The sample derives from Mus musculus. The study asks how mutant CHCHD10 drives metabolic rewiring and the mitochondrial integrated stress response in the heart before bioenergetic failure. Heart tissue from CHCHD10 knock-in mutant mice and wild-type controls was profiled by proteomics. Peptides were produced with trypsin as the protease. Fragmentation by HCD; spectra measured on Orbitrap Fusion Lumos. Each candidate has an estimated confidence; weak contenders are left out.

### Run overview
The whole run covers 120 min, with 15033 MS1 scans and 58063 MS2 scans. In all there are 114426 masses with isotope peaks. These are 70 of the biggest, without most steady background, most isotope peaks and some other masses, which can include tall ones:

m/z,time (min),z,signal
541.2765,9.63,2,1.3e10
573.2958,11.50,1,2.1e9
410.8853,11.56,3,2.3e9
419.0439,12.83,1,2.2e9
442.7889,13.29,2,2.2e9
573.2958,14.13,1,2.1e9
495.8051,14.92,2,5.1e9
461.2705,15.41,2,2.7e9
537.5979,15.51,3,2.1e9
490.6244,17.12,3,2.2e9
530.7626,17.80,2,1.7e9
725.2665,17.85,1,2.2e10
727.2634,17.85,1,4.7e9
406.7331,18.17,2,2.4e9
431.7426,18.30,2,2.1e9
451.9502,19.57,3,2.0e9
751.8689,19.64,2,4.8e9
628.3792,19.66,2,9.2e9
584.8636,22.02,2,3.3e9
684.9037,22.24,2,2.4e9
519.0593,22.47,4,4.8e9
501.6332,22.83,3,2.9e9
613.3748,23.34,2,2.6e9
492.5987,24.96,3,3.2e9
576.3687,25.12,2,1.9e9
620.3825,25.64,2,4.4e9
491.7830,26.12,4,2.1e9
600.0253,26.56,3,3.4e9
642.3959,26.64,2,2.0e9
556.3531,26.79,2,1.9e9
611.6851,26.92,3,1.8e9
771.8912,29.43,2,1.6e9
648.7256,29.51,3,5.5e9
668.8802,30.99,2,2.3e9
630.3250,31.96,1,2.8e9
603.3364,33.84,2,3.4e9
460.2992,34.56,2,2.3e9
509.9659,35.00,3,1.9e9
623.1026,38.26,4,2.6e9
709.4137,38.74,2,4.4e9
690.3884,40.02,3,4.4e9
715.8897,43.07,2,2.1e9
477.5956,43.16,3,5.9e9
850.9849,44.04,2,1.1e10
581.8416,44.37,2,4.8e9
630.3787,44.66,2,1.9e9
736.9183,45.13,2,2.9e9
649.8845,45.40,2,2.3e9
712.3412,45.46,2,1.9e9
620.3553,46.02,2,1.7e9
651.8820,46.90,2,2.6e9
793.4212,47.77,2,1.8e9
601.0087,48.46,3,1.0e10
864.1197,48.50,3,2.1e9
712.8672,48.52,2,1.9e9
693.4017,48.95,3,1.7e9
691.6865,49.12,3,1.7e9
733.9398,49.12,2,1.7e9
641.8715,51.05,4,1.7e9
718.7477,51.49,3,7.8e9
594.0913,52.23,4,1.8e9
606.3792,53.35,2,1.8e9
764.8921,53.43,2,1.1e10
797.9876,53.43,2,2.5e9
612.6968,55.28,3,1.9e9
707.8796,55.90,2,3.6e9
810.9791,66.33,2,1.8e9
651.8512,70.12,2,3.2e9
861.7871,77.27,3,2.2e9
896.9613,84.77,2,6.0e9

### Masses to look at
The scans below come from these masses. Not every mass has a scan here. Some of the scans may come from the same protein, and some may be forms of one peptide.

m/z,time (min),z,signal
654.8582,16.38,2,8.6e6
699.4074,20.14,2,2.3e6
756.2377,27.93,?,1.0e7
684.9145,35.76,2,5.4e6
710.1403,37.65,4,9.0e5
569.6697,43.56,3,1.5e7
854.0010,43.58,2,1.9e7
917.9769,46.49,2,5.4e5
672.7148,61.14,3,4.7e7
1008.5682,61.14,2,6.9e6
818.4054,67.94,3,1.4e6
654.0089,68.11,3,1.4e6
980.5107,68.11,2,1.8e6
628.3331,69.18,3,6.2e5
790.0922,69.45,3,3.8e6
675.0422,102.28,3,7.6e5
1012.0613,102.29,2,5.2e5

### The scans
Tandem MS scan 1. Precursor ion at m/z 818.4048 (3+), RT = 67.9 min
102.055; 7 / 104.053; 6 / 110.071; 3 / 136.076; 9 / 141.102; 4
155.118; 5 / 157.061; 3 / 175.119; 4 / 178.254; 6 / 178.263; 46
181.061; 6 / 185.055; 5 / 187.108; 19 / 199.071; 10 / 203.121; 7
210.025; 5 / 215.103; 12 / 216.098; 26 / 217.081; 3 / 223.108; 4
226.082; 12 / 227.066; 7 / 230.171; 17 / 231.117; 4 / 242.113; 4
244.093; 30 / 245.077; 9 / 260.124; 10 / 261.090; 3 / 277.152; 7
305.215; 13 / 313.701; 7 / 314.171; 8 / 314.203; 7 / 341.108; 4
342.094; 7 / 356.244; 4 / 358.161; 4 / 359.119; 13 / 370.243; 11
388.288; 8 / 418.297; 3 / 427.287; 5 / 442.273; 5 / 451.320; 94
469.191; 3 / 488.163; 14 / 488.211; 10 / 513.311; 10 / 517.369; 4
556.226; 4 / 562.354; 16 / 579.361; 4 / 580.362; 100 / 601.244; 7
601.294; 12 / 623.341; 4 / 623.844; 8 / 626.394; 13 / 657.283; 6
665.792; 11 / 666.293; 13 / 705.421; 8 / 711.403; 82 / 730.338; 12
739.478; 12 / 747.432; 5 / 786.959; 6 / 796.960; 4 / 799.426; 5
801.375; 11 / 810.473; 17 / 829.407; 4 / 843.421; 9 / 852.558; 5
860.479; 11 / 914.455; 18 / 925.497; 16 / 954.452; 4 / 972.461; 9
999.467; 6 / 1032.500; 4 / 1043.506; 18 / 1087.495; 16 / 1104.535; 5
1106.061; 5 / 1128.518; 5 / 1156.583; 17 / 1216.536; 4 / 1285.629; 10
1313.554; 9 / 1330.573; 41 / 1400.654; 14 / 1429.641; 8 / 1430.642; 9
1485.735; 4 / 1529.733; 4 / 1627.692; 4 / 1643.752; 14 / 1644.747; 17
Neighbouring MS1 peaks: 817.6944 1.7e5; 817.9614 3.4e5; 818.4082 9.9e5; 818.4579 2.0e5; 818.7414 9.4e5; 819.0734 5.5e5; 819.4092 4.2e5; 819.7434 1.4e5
What each peak is:
- y1+, 451.32
- y2+, 580.36
- y3+, 711.40
- y4+, 810.47
- y5+, 925.50
- b2+, 244.09
- b3+, 359.12
- b4+, 488.16
- b5+, 601.24
- b8+, 999.47
- b9+, 1128.52
- b11+, 1330.57
- b11++, 665.79
- b12+, 1429.64
- b14+, 1643.75
- y2-H2O+, 562.35
- b2-H2O+, 226.08
- b2-NH3+, 227.07
- b3-H2O+, 341.11
- b3-NH3+, 342.09
- b11-NH3+, 1313.55
- b11-NH3++, 657.28
- a2+, 216.10
- DV-CO internal, 187.11
- ES-H2O internal, 199.07
- VM-CO internal, 203.12
- DV internal, 215.10
- ES internal, 217.08
- VM internal, 231.12
- ED internal, 245.08
- ME internal, 261.09
- DVV internal, 314.17
- DEL internal, 358.16
- RESD internal, 488.21
- immonium E, 102.06
- immonium M, 104.05
- intact tag, 305.22
- b11++ M+1, 666.29
- b12+ M+1, 1430.64
- b14+ M+1, 1644.75
Best match: NEDELELRESDVVDVMEK(+304.21), probability 99%
Protein: Sorbin and SH3 domain-containing protein 2 (Sorbs2, Q3UTJ2)

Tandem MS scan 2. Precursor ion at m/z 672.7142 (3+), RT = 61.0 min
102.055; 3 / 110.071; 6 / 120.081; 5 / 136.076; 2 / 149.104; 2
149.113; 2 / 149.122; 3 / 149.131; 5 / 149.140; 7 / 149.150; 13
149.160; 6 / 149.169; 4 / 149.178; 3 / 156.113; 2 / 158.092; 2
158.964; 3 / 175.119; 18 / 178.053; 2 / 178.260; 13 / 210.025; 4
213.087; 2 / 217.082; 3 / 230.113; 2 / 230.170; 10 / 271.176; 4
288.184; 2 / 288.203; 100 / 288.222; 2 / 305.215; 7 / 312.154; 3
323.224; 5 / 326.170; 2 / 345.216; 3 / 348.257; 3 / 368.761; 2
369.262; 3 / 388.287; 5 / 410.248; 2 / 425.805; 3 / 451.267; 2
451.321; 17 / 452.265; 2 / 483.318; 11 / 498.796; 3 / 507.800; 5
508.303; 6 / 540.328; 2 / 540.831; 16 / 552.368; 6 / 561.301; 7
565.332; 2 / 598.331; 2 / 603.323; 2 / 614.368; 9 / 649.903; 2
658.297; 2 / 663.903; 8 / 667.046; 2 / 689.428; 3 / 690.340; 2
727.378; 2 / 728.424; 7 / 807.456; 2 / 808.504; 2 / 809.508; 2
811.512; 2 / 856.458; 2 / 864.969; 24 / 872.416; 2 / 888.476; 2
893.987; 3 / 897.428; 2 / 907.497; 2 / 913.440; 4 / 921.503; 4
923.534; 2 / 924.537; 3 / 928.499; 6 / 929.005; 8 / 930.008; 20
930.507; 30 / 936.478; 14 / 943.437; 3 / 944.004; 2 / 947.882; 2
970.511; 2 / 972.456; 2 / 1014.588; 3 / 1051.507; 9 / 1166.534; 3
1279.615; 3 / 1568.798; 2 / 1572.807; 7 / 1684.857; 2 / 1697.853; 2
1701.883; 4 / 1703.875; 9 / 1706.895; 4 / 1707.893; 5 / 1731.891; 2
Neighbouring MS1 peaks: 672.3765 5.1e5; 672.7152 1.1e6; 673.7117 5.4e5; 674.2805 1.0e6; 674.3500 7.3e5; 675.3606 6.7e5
What each peak is:
- y1+, 175.12
- y2+, 288.20
- y5+, 561.30
- y6+, 690.34
- y8+, 936.48
- y9+, 1051.51
- y10+, 1166.53
- y11+, 1279.62
- b1++, 369.26
- b2++, 425.81
- b3++, 483.32
- b4++, 540.83
- b5++, 614.37
- b6++, 663.90
- b7++, 728.42
- b9++, 807.46
- b10++, 864.97
- y1-NH3+, 158.09
- y2-NH3+, 271.18
- b10-NH3++, 856.46
- immonium E, 102.06
- immonium F, 120.08
- intact tag, 305.22
Best match: (+304.21)-K(+304.21)LDDFVETGDIR, probability 99%
Protein: Lysosome membrane protein 2 (Scarb2, O35114)

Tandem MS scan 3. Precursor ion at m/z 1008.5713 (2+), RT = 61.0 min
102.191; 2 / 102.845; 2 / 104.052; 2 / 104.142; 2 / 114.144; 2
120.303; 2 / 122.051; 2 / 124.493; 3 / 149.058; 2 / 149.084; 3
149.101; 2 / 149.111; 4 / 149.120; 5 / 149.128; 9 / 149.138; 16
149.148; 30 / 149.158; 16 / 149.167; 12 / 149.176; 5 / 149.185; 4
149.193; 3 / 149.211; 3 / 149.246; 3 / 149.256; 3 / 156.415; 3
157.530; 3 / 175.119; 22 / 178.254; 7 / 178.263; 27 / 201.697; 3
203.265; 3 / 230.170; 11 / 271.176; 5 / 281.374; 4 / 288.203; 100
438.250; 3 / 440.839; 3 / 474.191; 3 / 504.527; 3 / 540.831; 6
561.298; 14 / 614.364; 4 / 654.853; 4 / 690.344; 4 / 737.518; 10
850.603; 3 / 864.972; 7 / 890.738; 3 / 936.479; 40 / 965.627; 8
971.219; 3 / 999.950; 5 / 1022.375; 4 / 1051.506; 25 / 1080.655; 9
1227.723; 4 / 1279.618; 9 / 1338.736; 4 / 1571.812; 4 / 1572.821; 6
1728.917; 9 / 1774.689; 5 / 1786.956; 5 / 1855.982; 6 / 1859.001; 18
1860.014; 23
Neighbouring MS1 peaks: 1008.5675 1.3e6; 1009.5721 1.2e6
Same neutral mass as scan 2, at another charge and at about the same time. Recurring here: scan 2's b10++, y1+, y2+, y5+, y6+, y8+, y9+ and y11+.
What each peak is:
- y1+, 175.12
- y2+, 288.20
- y5+, 561.30
- y6+, 690.34
- y8+, 936.48
- y9+, 1051.51
- y11+, 1279.62
- b1+, 737.52
- b2+, 850.60
- b3+, 965.63
- b4+, 1080.66
- b5+, 1227.72
- b10+, 1728.92
- b10++, 864.97
- y2-NH3+, 271.18
Best match: (+304.21)-K(+304.21)LDDFVETGDIR, probability 99%
Protein: Lysosome membrane protein 2 (Scarb2, O35114)

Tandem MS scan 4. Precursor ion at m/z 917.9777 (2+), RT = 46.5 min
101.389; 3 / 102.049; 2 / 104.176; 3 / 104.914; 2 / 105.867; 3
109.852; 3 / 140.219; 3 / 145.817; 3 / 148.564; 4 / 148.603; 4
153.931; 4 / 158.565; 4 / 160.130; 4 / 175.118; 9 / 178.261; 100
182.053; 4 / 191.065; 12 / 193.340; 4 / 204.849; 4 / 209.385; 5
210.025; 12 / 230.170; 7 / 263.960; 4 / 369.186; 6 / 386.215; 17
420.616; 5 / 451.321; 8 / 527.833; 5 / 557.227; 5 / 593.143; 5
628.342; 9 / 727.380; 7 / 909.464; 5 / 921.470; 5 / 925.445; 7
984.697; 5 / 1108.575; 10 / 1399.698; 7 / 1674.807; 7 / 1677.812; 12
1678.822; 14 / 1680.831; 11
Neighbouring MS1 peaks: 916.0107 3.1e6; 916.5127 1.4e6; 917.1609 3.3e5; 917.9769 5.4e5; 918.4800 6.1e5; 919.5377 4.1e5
What each peak is:
- y1+, 175.12
- y3+, 386.22
- y5+, 628.34
- y9+, 1108.58
- y12+, 1399.70
- b4+, 727.38
- y3-NH3+, 369.19
- p-NH3++, 909.46
Best match: (+304.21)-MGAYHTIELEPNR, probability 90%
Protein: Protein pelota homolog (Pelo, Q80X73)

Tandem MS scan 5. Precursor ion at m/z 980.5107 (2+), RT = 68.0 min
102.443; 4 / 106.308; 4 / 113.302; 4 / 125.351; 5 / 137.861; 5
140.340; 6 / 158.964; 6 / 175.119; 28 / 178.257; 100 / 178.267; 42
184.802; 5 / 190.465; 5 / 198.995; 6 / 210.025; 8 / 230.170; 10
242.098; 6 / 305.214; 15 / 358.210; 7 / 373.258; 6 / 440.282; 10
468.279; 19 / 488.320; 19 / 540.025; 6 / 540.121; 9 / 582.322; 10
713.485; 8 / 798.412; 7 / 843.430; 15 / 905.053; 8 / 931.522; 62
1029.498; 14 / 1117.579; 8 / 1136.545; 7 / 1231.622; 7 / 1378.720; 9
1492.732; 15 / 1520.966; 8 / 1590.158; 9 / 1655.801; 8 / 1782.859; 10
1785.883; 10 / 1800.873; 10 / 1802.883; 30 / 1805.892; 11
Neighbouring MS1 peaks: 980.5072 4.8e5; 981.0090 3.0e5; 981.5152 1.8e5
What each peak is:
- y1+, 175.12
- y4+, 488.32
- y8+, 931.52
- y10+, 1117.58
- y11+, 1231.62
- y13+, 1492.73
- b1+, 468.28
- b2+, 582.32
- b4+, 843.43
- b6+, 1029.50
- b13+, 1785.88
- y3-NH3+, 358.21
- b12-NH3+, 1655.80
- a1+, 440.28
- intact tag, 305.21
Best match: (+304.21)-YNFNADTNVELSLR, probability 99%
Protein: Sorbin and SH3 domain-containing protein 2 (Sorbs2, Q3UTJ2)

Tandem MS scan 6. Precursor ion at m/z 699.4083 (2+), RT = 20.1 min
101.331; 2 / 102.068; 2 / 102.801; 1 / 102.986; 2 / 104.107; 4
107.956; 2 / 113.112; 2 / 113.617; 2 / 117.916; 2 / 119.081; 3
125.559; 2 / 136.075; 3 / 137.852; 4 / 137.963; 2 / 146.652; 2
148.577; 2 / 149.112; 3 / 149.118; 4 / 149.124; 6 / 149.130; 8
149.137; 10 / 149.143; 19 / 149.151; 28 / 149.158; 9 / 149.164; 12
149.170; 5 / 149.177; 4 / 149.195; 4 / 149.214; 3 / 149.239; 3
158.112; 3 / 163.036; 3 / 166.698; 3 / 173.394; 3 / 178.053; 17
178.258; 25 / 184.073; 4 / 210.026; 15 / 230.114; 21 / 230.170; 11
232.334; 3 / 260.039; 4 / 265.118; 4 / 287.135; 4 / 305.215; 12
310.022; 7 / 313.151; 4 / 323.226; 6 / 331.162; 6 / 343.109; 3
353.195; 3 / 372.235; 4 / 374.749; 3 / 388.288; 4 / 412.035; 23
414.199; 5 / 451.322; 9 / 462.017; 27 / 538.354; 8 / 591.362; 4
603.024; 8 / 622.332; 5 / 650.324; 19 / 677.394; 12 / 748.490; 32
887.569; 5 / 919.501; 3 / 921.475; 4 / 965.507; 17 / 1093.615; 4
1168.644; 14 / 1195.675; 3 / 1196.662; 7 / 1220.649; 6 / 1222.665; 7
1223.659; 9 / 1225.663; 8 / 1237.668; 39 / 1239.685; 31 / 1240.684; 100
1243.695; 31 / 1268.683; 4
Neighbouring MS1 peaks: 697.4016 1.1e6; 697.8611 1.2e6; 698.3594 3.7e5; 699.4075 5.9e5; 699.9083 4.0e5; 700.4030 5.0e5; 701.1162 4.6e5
What each peak is:
- y1+, 451.32
- y2+, 538.35
- y4+, 748.49
- y4++, 374.75
- b2+, 230.11
- b3+, 331.16
- b5+, 650.32
- y5-NH3+, 887.57
- b3-H2O+, 313.15
- a5+, 622.33
- immonium Y, 136.08
- intact tag, 305.22
Best match: TQTYRPLSK(+304.21), probability 55%; or anything else, probability 45%
Protein: Sorbin and SH3 domain-containing protein 2 (Sorbs2, Q3UTJ2), if the peptide is right

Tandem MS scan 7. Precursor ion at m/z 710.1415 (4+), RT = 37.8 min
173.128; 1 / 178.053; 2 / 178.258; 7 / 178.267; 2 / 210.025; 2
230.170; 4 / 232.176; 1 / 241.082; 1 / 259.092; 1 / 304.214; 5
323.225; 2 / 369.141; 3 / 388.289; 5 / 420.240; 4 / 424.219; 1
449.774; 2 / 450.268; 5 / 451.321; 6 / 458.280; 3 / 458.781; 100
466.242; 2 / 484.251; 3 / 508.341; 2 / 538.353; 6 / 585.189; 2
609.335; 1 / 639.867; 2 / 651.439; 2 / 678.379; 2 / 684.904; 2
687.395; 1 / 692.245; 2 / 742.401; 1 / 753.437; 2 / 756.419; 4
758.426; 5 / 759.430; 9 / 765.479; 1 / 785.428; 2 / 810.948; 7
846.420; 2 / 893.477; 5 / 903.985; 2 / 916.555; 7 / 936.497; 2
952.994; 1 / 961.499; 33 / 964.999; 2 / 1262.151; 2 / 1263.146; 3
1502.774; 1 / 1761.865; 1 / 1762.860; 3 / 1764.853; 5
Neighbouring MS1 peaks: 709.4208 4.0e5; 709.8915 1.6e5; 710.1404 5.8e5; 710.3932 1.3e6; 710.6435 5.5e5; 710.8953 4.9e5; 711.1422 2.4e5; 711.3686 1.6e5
What each peak is:
- y1+, 451.32
- y2++, 304.21
- y5+, 916.56
- y5++, 458.78
- y7++, 609.34
- b1+, 420.24
- b6+, 936.50
- b7++, 684.90
- b8++, 753.44
- b9++, 810.95
- b10++, 903.99
- b11++, 961.50
- y5-H2O++, 449.77
- y5-NH3++, 450.27
- b11-NH3++, 952.99
- PPDR internal, 466.24
Best match: (+304.21)-DQSSTLK(+304.21)HDWDPPDRK(+304.21), probability 99%
Protein: Sorbin and SH3 domain-containing protein 2 (Sorbs2, Q3UTJ2)

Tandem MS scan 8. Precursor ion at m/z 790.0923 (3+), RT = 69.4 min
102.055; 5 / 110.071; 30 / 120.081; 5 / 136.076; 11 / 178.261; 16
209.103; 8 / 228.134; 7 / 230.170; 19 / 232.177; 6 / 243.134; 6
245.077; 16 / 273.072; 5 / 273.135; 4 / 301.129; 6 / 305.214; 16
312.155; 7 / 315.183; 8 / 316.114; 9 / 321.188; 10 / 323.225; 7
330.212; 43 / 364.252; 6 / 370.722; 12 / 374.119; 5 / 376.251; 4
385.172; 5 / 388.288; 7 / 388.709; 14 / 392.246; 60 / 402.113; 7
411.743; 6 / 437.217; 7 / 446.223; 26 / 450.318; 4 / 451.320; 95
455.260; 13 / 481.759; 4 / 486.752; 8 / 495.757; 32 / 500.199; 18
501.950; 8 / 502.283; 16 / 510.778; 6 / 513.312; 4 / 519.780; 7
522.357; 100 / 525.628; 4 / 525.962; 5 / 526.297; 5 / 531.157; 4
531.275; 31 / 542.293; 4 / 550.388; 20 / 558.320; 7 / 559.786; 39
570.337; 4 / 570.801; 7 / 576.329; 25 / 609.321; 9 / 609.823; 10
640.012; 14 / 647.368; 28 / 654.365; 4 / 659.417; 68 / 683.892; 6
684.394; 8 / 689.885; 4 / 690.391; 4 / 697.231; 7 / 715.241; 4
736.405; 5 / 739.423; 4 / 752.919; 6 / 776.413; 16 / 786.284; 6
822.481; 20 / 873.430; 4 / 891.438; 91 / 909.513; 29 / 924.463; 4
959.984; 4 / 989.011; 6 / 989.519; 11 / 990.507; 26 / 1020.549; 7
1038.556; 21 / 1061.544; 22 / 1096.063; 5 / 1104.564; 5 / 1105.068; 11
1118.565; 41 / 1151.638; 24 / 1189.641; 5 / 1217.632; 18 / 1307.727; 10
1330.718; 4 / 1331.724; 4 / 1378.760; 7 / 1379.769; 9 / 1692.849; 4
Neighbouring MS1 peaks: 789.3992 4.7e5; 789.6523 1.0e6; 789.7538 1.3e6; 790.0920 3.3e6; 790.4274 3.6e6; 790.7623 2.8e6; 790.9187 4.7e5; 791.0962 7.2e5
What each peak is:
- y1+, 451.32
- y2+, 522.36
- y3+, 659.42
- y3++, 330.21
- y4+, 822.48
- y4++, 411.74
- y5+, 909.51
- y5++, 455.26
- y6+, 1038.56
- y6++, 519.78
- y7+, 1151.64
- y9+, 1307.73
- y9++, 654.37
- y10+, 1378.76
- y10++, 689.89
- y11++, 739.42
- y16++, 989.01
- b1+, 392.25
- b3+, 576.33
- b4+, 647.37
- b5+, 776.41
- b6+, 891.44
- b7+, 990.51
- b8+, 1061.54
- b9+, 1118.57
- b10+, 1217.63
- b11+, 1330.72
- y6-H2O+, 1020.55
- y6-H2O++, 510.78
- b3-H2O+, 558.32
- b6-H2O+, 873.43
- a1+, 364.25
- a10+, 1189.64
- HA internal, 209.10
- VAG internal, 228.13
- LE internal, 243.13
- ED internal, 245.08
- YH-CO internal, 273.14
- YH internal, 301.13
- AED internal, 316.11
- PSAE internal, 385.17
- PSAED internal, 500.20
- immonium E, 102.06
- immonium H, 110.07
- immonium Y, 136.08
- intact tag, 305.21
- y10++ M+1, 690.39
- y16++ M+1, 989.52
- b11+ M+1, 1331.72
- y10+ M+1, 1379.77
Best match: (+304.21)-SPSAEDVAGVLESYHAK(+304.21), probability 99%
Protein: 3-hydroxyisobutyryl-CoA hydrolase, mitochondrial (Hibch, Q8QZS1)

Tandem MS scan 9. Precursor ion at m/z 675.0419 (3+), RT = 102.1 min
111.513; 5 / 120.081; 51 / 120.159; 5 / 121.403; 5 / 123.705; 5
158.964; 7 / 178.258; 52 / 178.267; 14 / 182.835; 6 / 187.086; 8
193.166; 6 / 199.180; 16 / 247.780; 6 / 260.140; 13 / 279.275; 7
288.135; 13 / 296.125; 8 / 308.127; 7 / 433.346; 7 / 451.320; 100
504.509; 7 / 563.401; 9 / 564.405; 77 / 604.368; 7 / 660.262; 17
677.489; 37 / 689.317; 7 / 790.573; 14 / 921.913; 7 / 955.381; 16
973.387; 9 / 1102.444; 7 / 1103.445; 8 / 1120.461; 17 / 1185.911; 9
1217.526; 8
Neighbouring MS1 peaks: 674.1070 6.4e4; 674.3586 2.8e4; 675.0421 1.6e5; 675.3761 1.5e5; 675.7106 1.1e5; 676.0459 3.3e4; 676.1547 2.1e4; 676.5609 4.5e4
What each peak is:
- y1+, 451.32
- y2+, 564.41
- y3+, 677.49
- y4+, 790.57
- b2+, 288.14
- b5+, 660.26
- b8+, 973.39
- b9+, 1120.46
- b8-H2O+, 955.38
- b9-H2O+, 1102.44
- a2+, 260.14
- immonium F, 120.08
- b9-H2O+ M+1, 1103.45
Best match: TWEQDPDTFLIIIK(+304.21), probability 99%
Protein: 3-hydroxyisobutyryl-CoA hydrolase, mitochondrial (Hibch, Q8QZS1)

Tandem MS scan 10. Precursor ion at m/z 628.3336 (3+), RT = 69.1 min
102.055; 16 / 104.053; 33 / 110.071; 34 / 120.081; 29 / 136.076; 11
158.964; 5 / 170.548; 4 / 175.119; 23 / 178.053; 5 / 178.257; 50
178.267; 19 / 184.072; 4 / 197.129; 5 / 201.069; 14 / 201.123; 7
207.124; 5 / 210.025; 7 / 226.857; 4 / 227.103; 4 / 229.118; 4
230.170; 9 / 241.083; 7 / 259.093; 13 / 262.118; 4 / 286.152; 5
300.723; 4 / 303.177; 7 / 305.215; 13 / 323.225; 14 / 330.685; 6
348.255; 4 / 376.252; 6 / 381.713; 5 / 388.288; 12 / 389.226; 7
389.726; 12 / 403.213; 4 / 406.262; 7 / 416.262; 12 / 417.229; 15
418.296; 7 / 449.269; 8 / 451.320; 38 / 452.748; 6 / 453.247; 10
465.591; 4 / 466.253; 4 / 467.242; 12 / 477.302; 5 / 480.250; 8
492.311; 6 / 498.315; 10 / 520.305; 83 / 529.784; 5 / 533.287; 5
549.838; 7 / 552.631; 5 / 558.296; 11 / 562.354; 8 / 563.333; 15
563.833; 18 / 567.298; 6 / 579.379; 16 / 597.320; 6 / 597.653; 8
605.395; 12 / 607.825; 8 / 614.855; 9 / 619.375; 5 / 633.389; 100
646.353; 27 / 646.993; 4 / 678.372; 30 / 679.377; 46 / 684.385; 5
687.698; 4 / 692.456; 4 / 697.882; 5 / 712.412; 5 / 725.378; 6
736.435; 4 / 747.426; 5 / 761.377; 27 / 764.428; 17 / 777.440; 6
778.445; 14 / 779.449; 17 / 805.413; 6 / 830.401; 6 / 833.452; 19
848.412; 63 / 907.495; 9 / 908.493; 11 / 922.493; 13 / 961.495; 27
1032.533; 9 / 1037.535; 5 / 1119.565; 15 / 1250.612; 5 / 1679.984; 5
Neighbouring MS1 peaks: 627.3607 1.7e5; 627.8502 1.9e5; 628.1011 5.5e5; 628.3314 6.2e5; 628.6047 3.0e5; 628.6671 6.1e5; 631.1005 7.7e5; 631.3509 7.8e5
What each peak is:
- y1+, 175.12
- y2+, 303.18
- y3+, 416.26
- y5+, 646.35
- y6+, 761.38
- y7+, 848.41
- y8+, 961.50
- y9+, 1032.53
- y10+, 1119.57
- y11+, 1250.61
- b2+, 449.27
- b3+, 520.31
- b4+, 633.39
- b5+, 764.43
- b7+, 922.49
- y2-NH3+, 286.15
- y7-H2O+, 830.40
- b6-H2O+, 833.45
- a3+, 492.31
- a4+, 605.40
- a5+, 736.44
- immonium E, 102.06
- immonium M, 104.05
- intact tag, 305.22
Best match: (+304.21)-SGAIMSALSDTEIQR, probability 99%
Protein: Liprin-alpha 1 (Ppfia1, B8QI33)

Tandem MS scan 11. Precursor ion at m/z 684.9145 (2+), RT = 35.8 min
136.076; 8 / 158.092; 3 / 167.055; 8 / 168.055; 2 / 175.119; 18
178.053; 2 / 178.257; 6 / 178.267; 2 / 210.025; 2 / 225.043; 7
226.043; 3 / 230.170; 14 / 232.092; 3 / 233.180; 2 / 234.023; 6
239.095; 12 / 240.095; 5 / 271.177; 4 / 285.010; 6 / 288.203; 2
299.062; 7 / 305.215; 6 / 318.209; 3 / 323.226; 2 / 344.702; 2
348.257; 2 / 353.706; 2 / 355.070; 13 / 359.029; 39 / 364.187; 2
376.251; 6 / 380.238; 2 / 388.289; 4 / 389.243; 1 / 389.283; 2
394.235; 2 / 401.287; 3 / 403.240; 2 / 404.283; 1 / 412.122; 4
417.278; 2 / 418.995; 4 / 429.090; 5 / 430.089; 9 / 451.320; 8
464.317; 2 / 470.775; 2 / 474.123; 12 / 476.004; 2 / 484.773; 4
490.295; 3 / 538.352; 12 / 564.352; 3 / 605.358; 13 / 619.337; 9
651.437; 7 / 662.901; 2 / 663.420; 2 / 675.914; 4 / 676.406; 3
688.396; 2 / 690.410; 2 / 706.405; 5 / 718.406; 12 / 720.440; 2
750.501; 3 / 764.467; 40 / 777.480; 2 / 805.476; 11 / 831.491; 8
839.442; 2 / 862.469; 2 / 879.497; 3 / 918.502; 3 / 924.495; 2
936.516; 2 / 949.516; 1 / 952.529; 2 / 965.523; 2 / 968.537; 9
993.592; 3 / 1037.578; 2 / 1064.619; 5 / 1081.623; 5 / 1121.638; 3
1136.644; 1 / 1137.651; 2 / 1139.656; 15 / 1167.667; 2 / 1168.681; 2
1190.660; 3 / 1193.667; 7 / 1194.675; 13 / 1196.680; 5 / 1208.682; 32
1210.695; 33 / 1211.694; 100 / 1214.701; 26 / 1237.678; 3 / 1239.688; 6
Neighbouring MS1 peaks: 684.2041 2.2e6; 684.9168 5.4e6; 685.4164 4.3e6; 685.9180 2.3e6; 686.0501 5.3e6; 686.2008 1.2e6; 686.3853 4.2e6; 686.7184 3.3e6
What each peak is:
- y1+, 175.12
- y2+, 288.20
- y3+, 401.29
- y4+, 564.35
- y5+, 663.42
- y6+, 764.47
- y7+, 879.50
- y8+, 936.52
- b3+, 605.36
- b4+, 706.41
- b4++, 353.71
- b5+, 805.48
- b5++, 403.24
- b6+, 968.54
- b6++, 484.77
- b7+, 1081.62
- y1-NH3+, 158.09
- y2-NH3+, 271.18
- y7-NH3+, 862.47
- y8-H2O+, 918.50
- b4-H2O+, 688.40
- b4-H2O++, 344.70
- b5-H2O++, 394.24
- a5+, 777.48
- p-H2O++, 675.91
- p-NH3++, 676.41
- TVY internal, 364.19
- immonium Y, 136.08
- intact tag, 305.22
Best match: K(+304.21)GDTVYILR, probability 85%; or (+304.21)-KGDTVYILR, probability 10%
The site of the modification is ambiguous.
Protein: Sorbin and SH3 domain-containing protein 2 (Sorbs2, Q3UTJ2)

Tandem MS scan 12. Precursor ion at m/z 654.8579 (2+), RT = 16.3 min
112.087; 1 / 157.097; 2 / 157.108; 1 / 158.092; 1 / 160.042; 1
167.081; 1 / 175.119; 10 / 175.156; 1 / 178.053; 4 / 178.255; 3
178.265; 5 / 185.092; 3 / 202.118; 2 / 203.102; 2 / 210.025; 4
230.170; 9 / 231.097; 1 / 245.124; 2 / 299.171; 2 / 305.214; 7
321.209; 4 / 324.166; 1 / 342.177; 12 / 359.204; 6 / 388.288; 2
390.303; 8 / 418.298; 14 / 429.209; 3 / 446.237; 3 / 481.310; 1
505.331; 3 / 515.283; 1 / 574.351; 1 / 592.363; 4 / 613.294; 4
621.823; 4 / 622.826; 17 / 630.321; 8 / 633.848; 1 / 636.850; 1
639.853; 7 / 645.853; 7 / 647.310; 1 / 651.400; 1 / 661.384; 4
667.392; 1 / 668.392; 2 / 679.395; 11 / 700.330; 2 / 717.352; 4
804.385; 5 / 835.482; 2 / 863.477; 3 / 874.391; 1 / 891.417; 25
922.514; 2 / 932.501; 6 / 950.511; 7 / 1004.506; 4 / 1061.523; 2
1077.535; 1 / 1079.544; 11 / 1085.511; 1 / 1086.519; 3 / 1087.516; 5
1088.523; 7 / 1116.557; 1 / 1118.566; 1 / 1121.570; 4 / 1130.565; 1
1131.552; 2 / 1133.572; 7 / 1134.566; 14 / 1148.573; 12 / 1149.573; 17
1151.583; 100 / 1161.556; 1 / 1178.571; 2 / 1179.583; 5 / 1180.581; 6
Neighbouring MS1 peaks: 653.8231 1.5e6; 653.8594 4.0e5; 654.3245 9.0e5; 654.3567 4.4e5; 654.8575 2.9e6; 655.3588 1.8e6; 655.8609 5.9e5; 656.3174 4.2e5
What each peak is:
- y1+, 175.12
- y3+, 359.20
- y4+, 446.24
- y6+, 630.32
- y7+, 717.35
- y8+, 804.39
- y9+, 891.42
- b1+, 418.30
- b2+, 505.33
- b3+, 592.36
- b4+, 679.40
- b6+, 863.48
- b7+, 950.51
- y1-H2O+, 157.11
- y1-NH3+, 158.09
- y2-NH3+, 245.12
- y3-NH3+, 342.18
- y4-NH3+, 429.21
- y6-NH3+, 613.29
- y7-NH3+, 700.33
- y9-NH3+, 874.39
- b3-H2O+, 574.35
- b4-H2O+, 661.38
- b7-H2O+, 932.50
- a1+, 390.30
- a4+, 651.40
- a6+, 835.48
- a7+, 922.51
- p-H2O++, 645.85
- immonium R-NH3, 112.09
- intact tag, 305.21
Best match: (+304.21)-ISSSPSSPSR, probability 99%
Protein: Sorbin and SH3 domain-containing protein 2 (Sorbs2, Q3UTJ2)

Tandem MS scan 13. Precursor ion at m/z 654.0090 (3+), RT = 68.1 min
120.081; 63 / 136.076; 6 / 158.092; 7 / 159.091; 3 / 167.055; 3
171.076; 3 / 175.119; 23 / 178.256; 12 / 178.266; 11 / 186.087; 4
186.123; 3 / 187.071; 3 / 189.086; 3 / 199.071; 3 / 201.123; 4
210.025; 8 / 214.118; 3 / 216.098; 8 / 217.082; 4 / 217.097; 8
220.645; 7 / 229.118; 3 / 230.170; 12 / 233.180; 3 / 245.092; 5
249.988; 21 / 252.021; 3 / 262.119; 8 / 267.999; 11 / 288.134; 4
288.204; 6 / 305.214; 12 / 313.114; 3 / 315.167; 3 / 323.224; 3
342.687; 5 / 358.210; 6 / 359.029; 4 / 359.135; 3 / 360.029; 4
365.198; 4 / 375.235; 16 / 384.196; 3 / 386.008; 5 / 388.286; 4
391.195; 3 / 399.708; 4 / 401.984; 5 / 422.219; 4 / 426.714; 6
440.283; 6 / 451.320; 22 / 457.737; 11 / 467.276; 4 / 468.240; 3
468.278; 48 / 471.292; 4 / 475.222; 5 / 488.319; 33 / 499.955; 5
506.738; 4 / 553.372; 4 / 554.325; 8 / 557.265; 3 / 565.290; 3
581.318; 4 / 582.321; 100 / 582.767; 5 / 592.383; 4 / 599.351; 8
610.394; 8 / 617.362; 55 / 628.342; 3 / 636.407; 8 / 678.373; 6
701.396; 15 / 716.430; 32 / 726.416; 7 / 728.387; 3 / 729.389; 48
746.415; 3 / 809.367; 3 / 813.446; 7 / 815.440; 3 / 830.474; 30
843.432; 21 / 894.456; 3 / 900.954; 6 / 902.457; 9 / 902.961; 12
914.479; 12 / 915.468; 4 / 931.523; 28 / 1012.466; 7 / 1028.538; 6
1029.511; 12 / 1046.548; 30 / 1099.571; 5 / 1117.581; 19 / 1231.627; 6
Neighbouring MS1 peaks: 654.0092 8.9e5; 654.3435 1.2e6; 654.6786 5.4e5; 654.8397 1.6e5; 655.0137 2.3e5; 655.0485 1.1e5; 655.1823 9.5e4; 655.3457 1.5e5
Same neutral mass as scan 5, in a different charge state and at about the same time. The peaks in common include scan 5's b1+, b2+, b4+, y1+, y4+, y8+, y10+ and y11+.
What each peak is:
- y1+, 175.12
- y2+, 288.20
- y3+, 375.24
- y4+, 488.32
- y5+, 617.36
- y6+, 716.43
- y7+, 830.47
- y8+, 931.52
- y9+, 1046.55
- y10+, 1117.58
- y11+, 1231.63
- b1+, 468.28
- b2+, 582.32
- b3+, 729.39
- b4+, 843.43
- y1-NH3+, 158.09
- y3-NH3+, 358.21
- y4-NH3+, 471.29
- y5-H2O+, 599.35
- y7-NH3+, 813.45
- y9-H2O+, 1028.54
- y10-H2O+, 1099.57
- b2-NH3+, 565.29
- b6-NH3+, 1012.47
- a1+, 440.28
- a2+, 554.33
- a3+, 701.40
- a4+, 815.44
- NA internal, 186.09
- NV-CO internal, 186.12
- AD internal, 187.07
- DT-CO internal, 189.09
- DT-H2O internal, 199.07
- LS internal, 201.12
- NV internal, 214.12
- TN internal, 216.10
- DT internal, 217.08
- VE internal, 229.12
- NF internal, 262.12
- TNV internal, 315.17
- immonium F, 120.08
- immonium Y, 136.08
- intact tag, 305.21
Best match: (+304.21)-YNFNADTNVELSLR, probability 99%
Protein: Sorbin and SH3 domain-containing protein 2 (Sorbs2, Q3UTJ2)

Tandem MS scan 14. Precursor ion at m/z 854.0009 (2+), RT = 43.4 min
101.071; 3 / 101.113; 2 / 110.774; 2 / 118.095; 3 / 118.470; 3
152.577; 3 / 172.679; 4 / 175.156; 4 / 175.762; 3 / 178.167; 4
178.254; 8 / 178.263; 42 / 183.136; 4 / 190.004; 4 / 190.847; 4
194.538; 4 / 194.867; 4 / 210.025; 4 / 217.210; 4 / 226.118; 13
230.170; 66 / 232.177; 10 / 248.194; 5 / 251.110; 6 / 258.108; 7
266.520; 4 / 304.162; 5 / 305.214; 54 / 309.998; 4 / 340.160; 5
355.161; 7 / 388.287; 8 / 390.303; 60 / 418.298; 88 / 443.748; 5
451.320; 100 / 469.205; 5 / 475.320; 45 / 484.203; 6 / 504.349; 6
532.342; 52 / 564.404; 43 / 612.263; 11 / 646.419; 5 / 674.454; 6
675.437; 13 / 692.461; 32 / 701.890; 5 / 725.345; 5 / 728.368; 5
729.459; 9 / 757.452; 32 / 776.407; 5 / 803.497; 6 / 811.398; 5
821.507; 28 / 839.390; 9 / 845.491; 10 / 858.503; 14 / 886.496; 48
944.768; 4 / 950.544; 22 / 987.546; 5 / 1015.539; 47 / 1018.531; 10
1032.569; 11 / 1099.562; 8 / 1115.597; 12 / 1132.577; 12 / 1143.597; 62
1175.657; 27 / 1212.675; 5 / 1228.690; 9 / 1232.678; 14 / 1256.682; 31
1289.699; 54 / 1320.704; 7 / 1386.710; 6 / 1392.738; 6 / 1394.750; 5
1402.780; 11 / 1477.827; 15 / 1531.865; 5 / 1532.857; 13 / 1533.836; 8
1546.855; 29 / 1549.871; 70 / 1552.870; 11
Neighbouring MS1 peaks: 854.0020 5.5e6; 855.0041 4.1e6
What each peak is:
- y1+, 451.32
- y2+, 564.40
- y3+, 692.46
- y4+, 821.51
- y5+, 950.54
- y7+, 1175.66
- y8+, 1232.68
- y9+, 1289.70
- b1+, 418.30
- b2+, 475.32
- b3+, 532.34
- b5+, 757.45
- b6+, 886.50
- b7+, 1015.54
- b8+, 1143.60
- b9+, 1256.68
- y3-H2O+, 674.45
- y3-NH3+, 675.44
- y4-H2O+, 803.50
- a1+, 390.30
- a3+, 504.35
- a5+, 729.46
- a6+, 858.50
- a7+, 987.55
- a8+, 1115.60
- a9+, 1228.69
- p-NH3++, 845.49
- PQ internal, 226.12
- QE internal, 258.11
- GGPQ internal, 340.16
- PQE internal, 355.16
- PQEE internal, 484.20
- PQEEQ internal, 612.26
- PQEEQI internal, 725.35
- immonium Q, 101.07
- intact tag, 305.21
Best match: (+304.21)-LGGPQEEQIK(+304.21), probability 99%
Protein: Transaldolase (Taldo1, Q93092)

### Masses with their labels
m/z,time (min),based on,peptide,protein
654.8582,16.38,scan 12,(+304.21)-ISSSPSSPSR,Sorbs2
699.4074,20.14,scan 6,TQTYRPLSK(+304.21) (uncertain),"Sorbs2, if the peptide is right"
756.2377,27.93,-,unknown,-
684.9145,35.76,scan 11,K(+304.21)GDTVYILR (site uncertain),Sorbs2
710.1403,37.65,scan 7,(+304.21)-DQSSTLK(+304.21)HDWDPPDRK(+304.21),Sorbs2
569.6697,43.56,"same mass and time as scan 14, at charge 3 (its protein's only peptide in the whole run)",(+304.21)-LGGPQEEQIK(+304.21),Taldo1 (rests on one peptide)
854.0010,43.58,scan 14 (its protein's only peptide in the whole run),(+304.21)-LGGPQEEQIK(+304.21),Taldo1 (rests on one peptide)
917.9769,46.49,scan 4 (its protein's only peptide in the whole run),(+304.21)-MGAYHTIELEPNR,Pelo (rests on one peptide)
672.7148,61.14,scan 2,(+304.21)-K(+304.21)LDDFVETGDIR,Scarb2
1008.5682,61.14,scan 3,(+304.21)-K(+304.21)LDDFVETGDIR,Scarb2
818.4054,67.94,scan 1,NEDELELRESDVVDVMEK(+304.21),Sorbs2
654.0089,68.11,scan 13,(+304.21)-YNFNADTNVELSLR,Sorbs2
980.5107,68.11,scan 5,(+304.21)-YNFNADTNVELSLR,Sorbs2
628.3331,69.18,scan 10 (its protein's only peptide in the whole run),(+304.21)-SGAIMSALSDTEIQR,Ppfia1 (rests on one peptide)
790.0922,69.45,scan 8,(+304.21)-SPSAEDVAGVLESYHAK(+304.21),Hibch
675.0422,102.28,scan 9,TWEQDPDTFLIIIK(+304.21),Hibch
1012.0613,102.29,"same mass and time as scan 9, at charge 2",TWEQDPDTFLIIIK(+304.21),Hibch

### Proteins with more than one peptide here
- Scans 1, 5, 7, 11, 12 and 13: 5 peptides of Sorbin and SH3 domain-containing protein 2 (Sorbs2, Q3UTJ2). These scans cover residues 264-279, 376-385, 966-974, 1027-1040 and 1136-1153 of its 1180 residues. Scan 6 may belong here too.
- Scans 8 and 9: 2 peptides of 3-hydroxyisobutyryl-CoA hydrolase, mitochondrial (Hibch, Q8QZS1). These scans cover residues 73-86 and 233-249 of its 385 residues.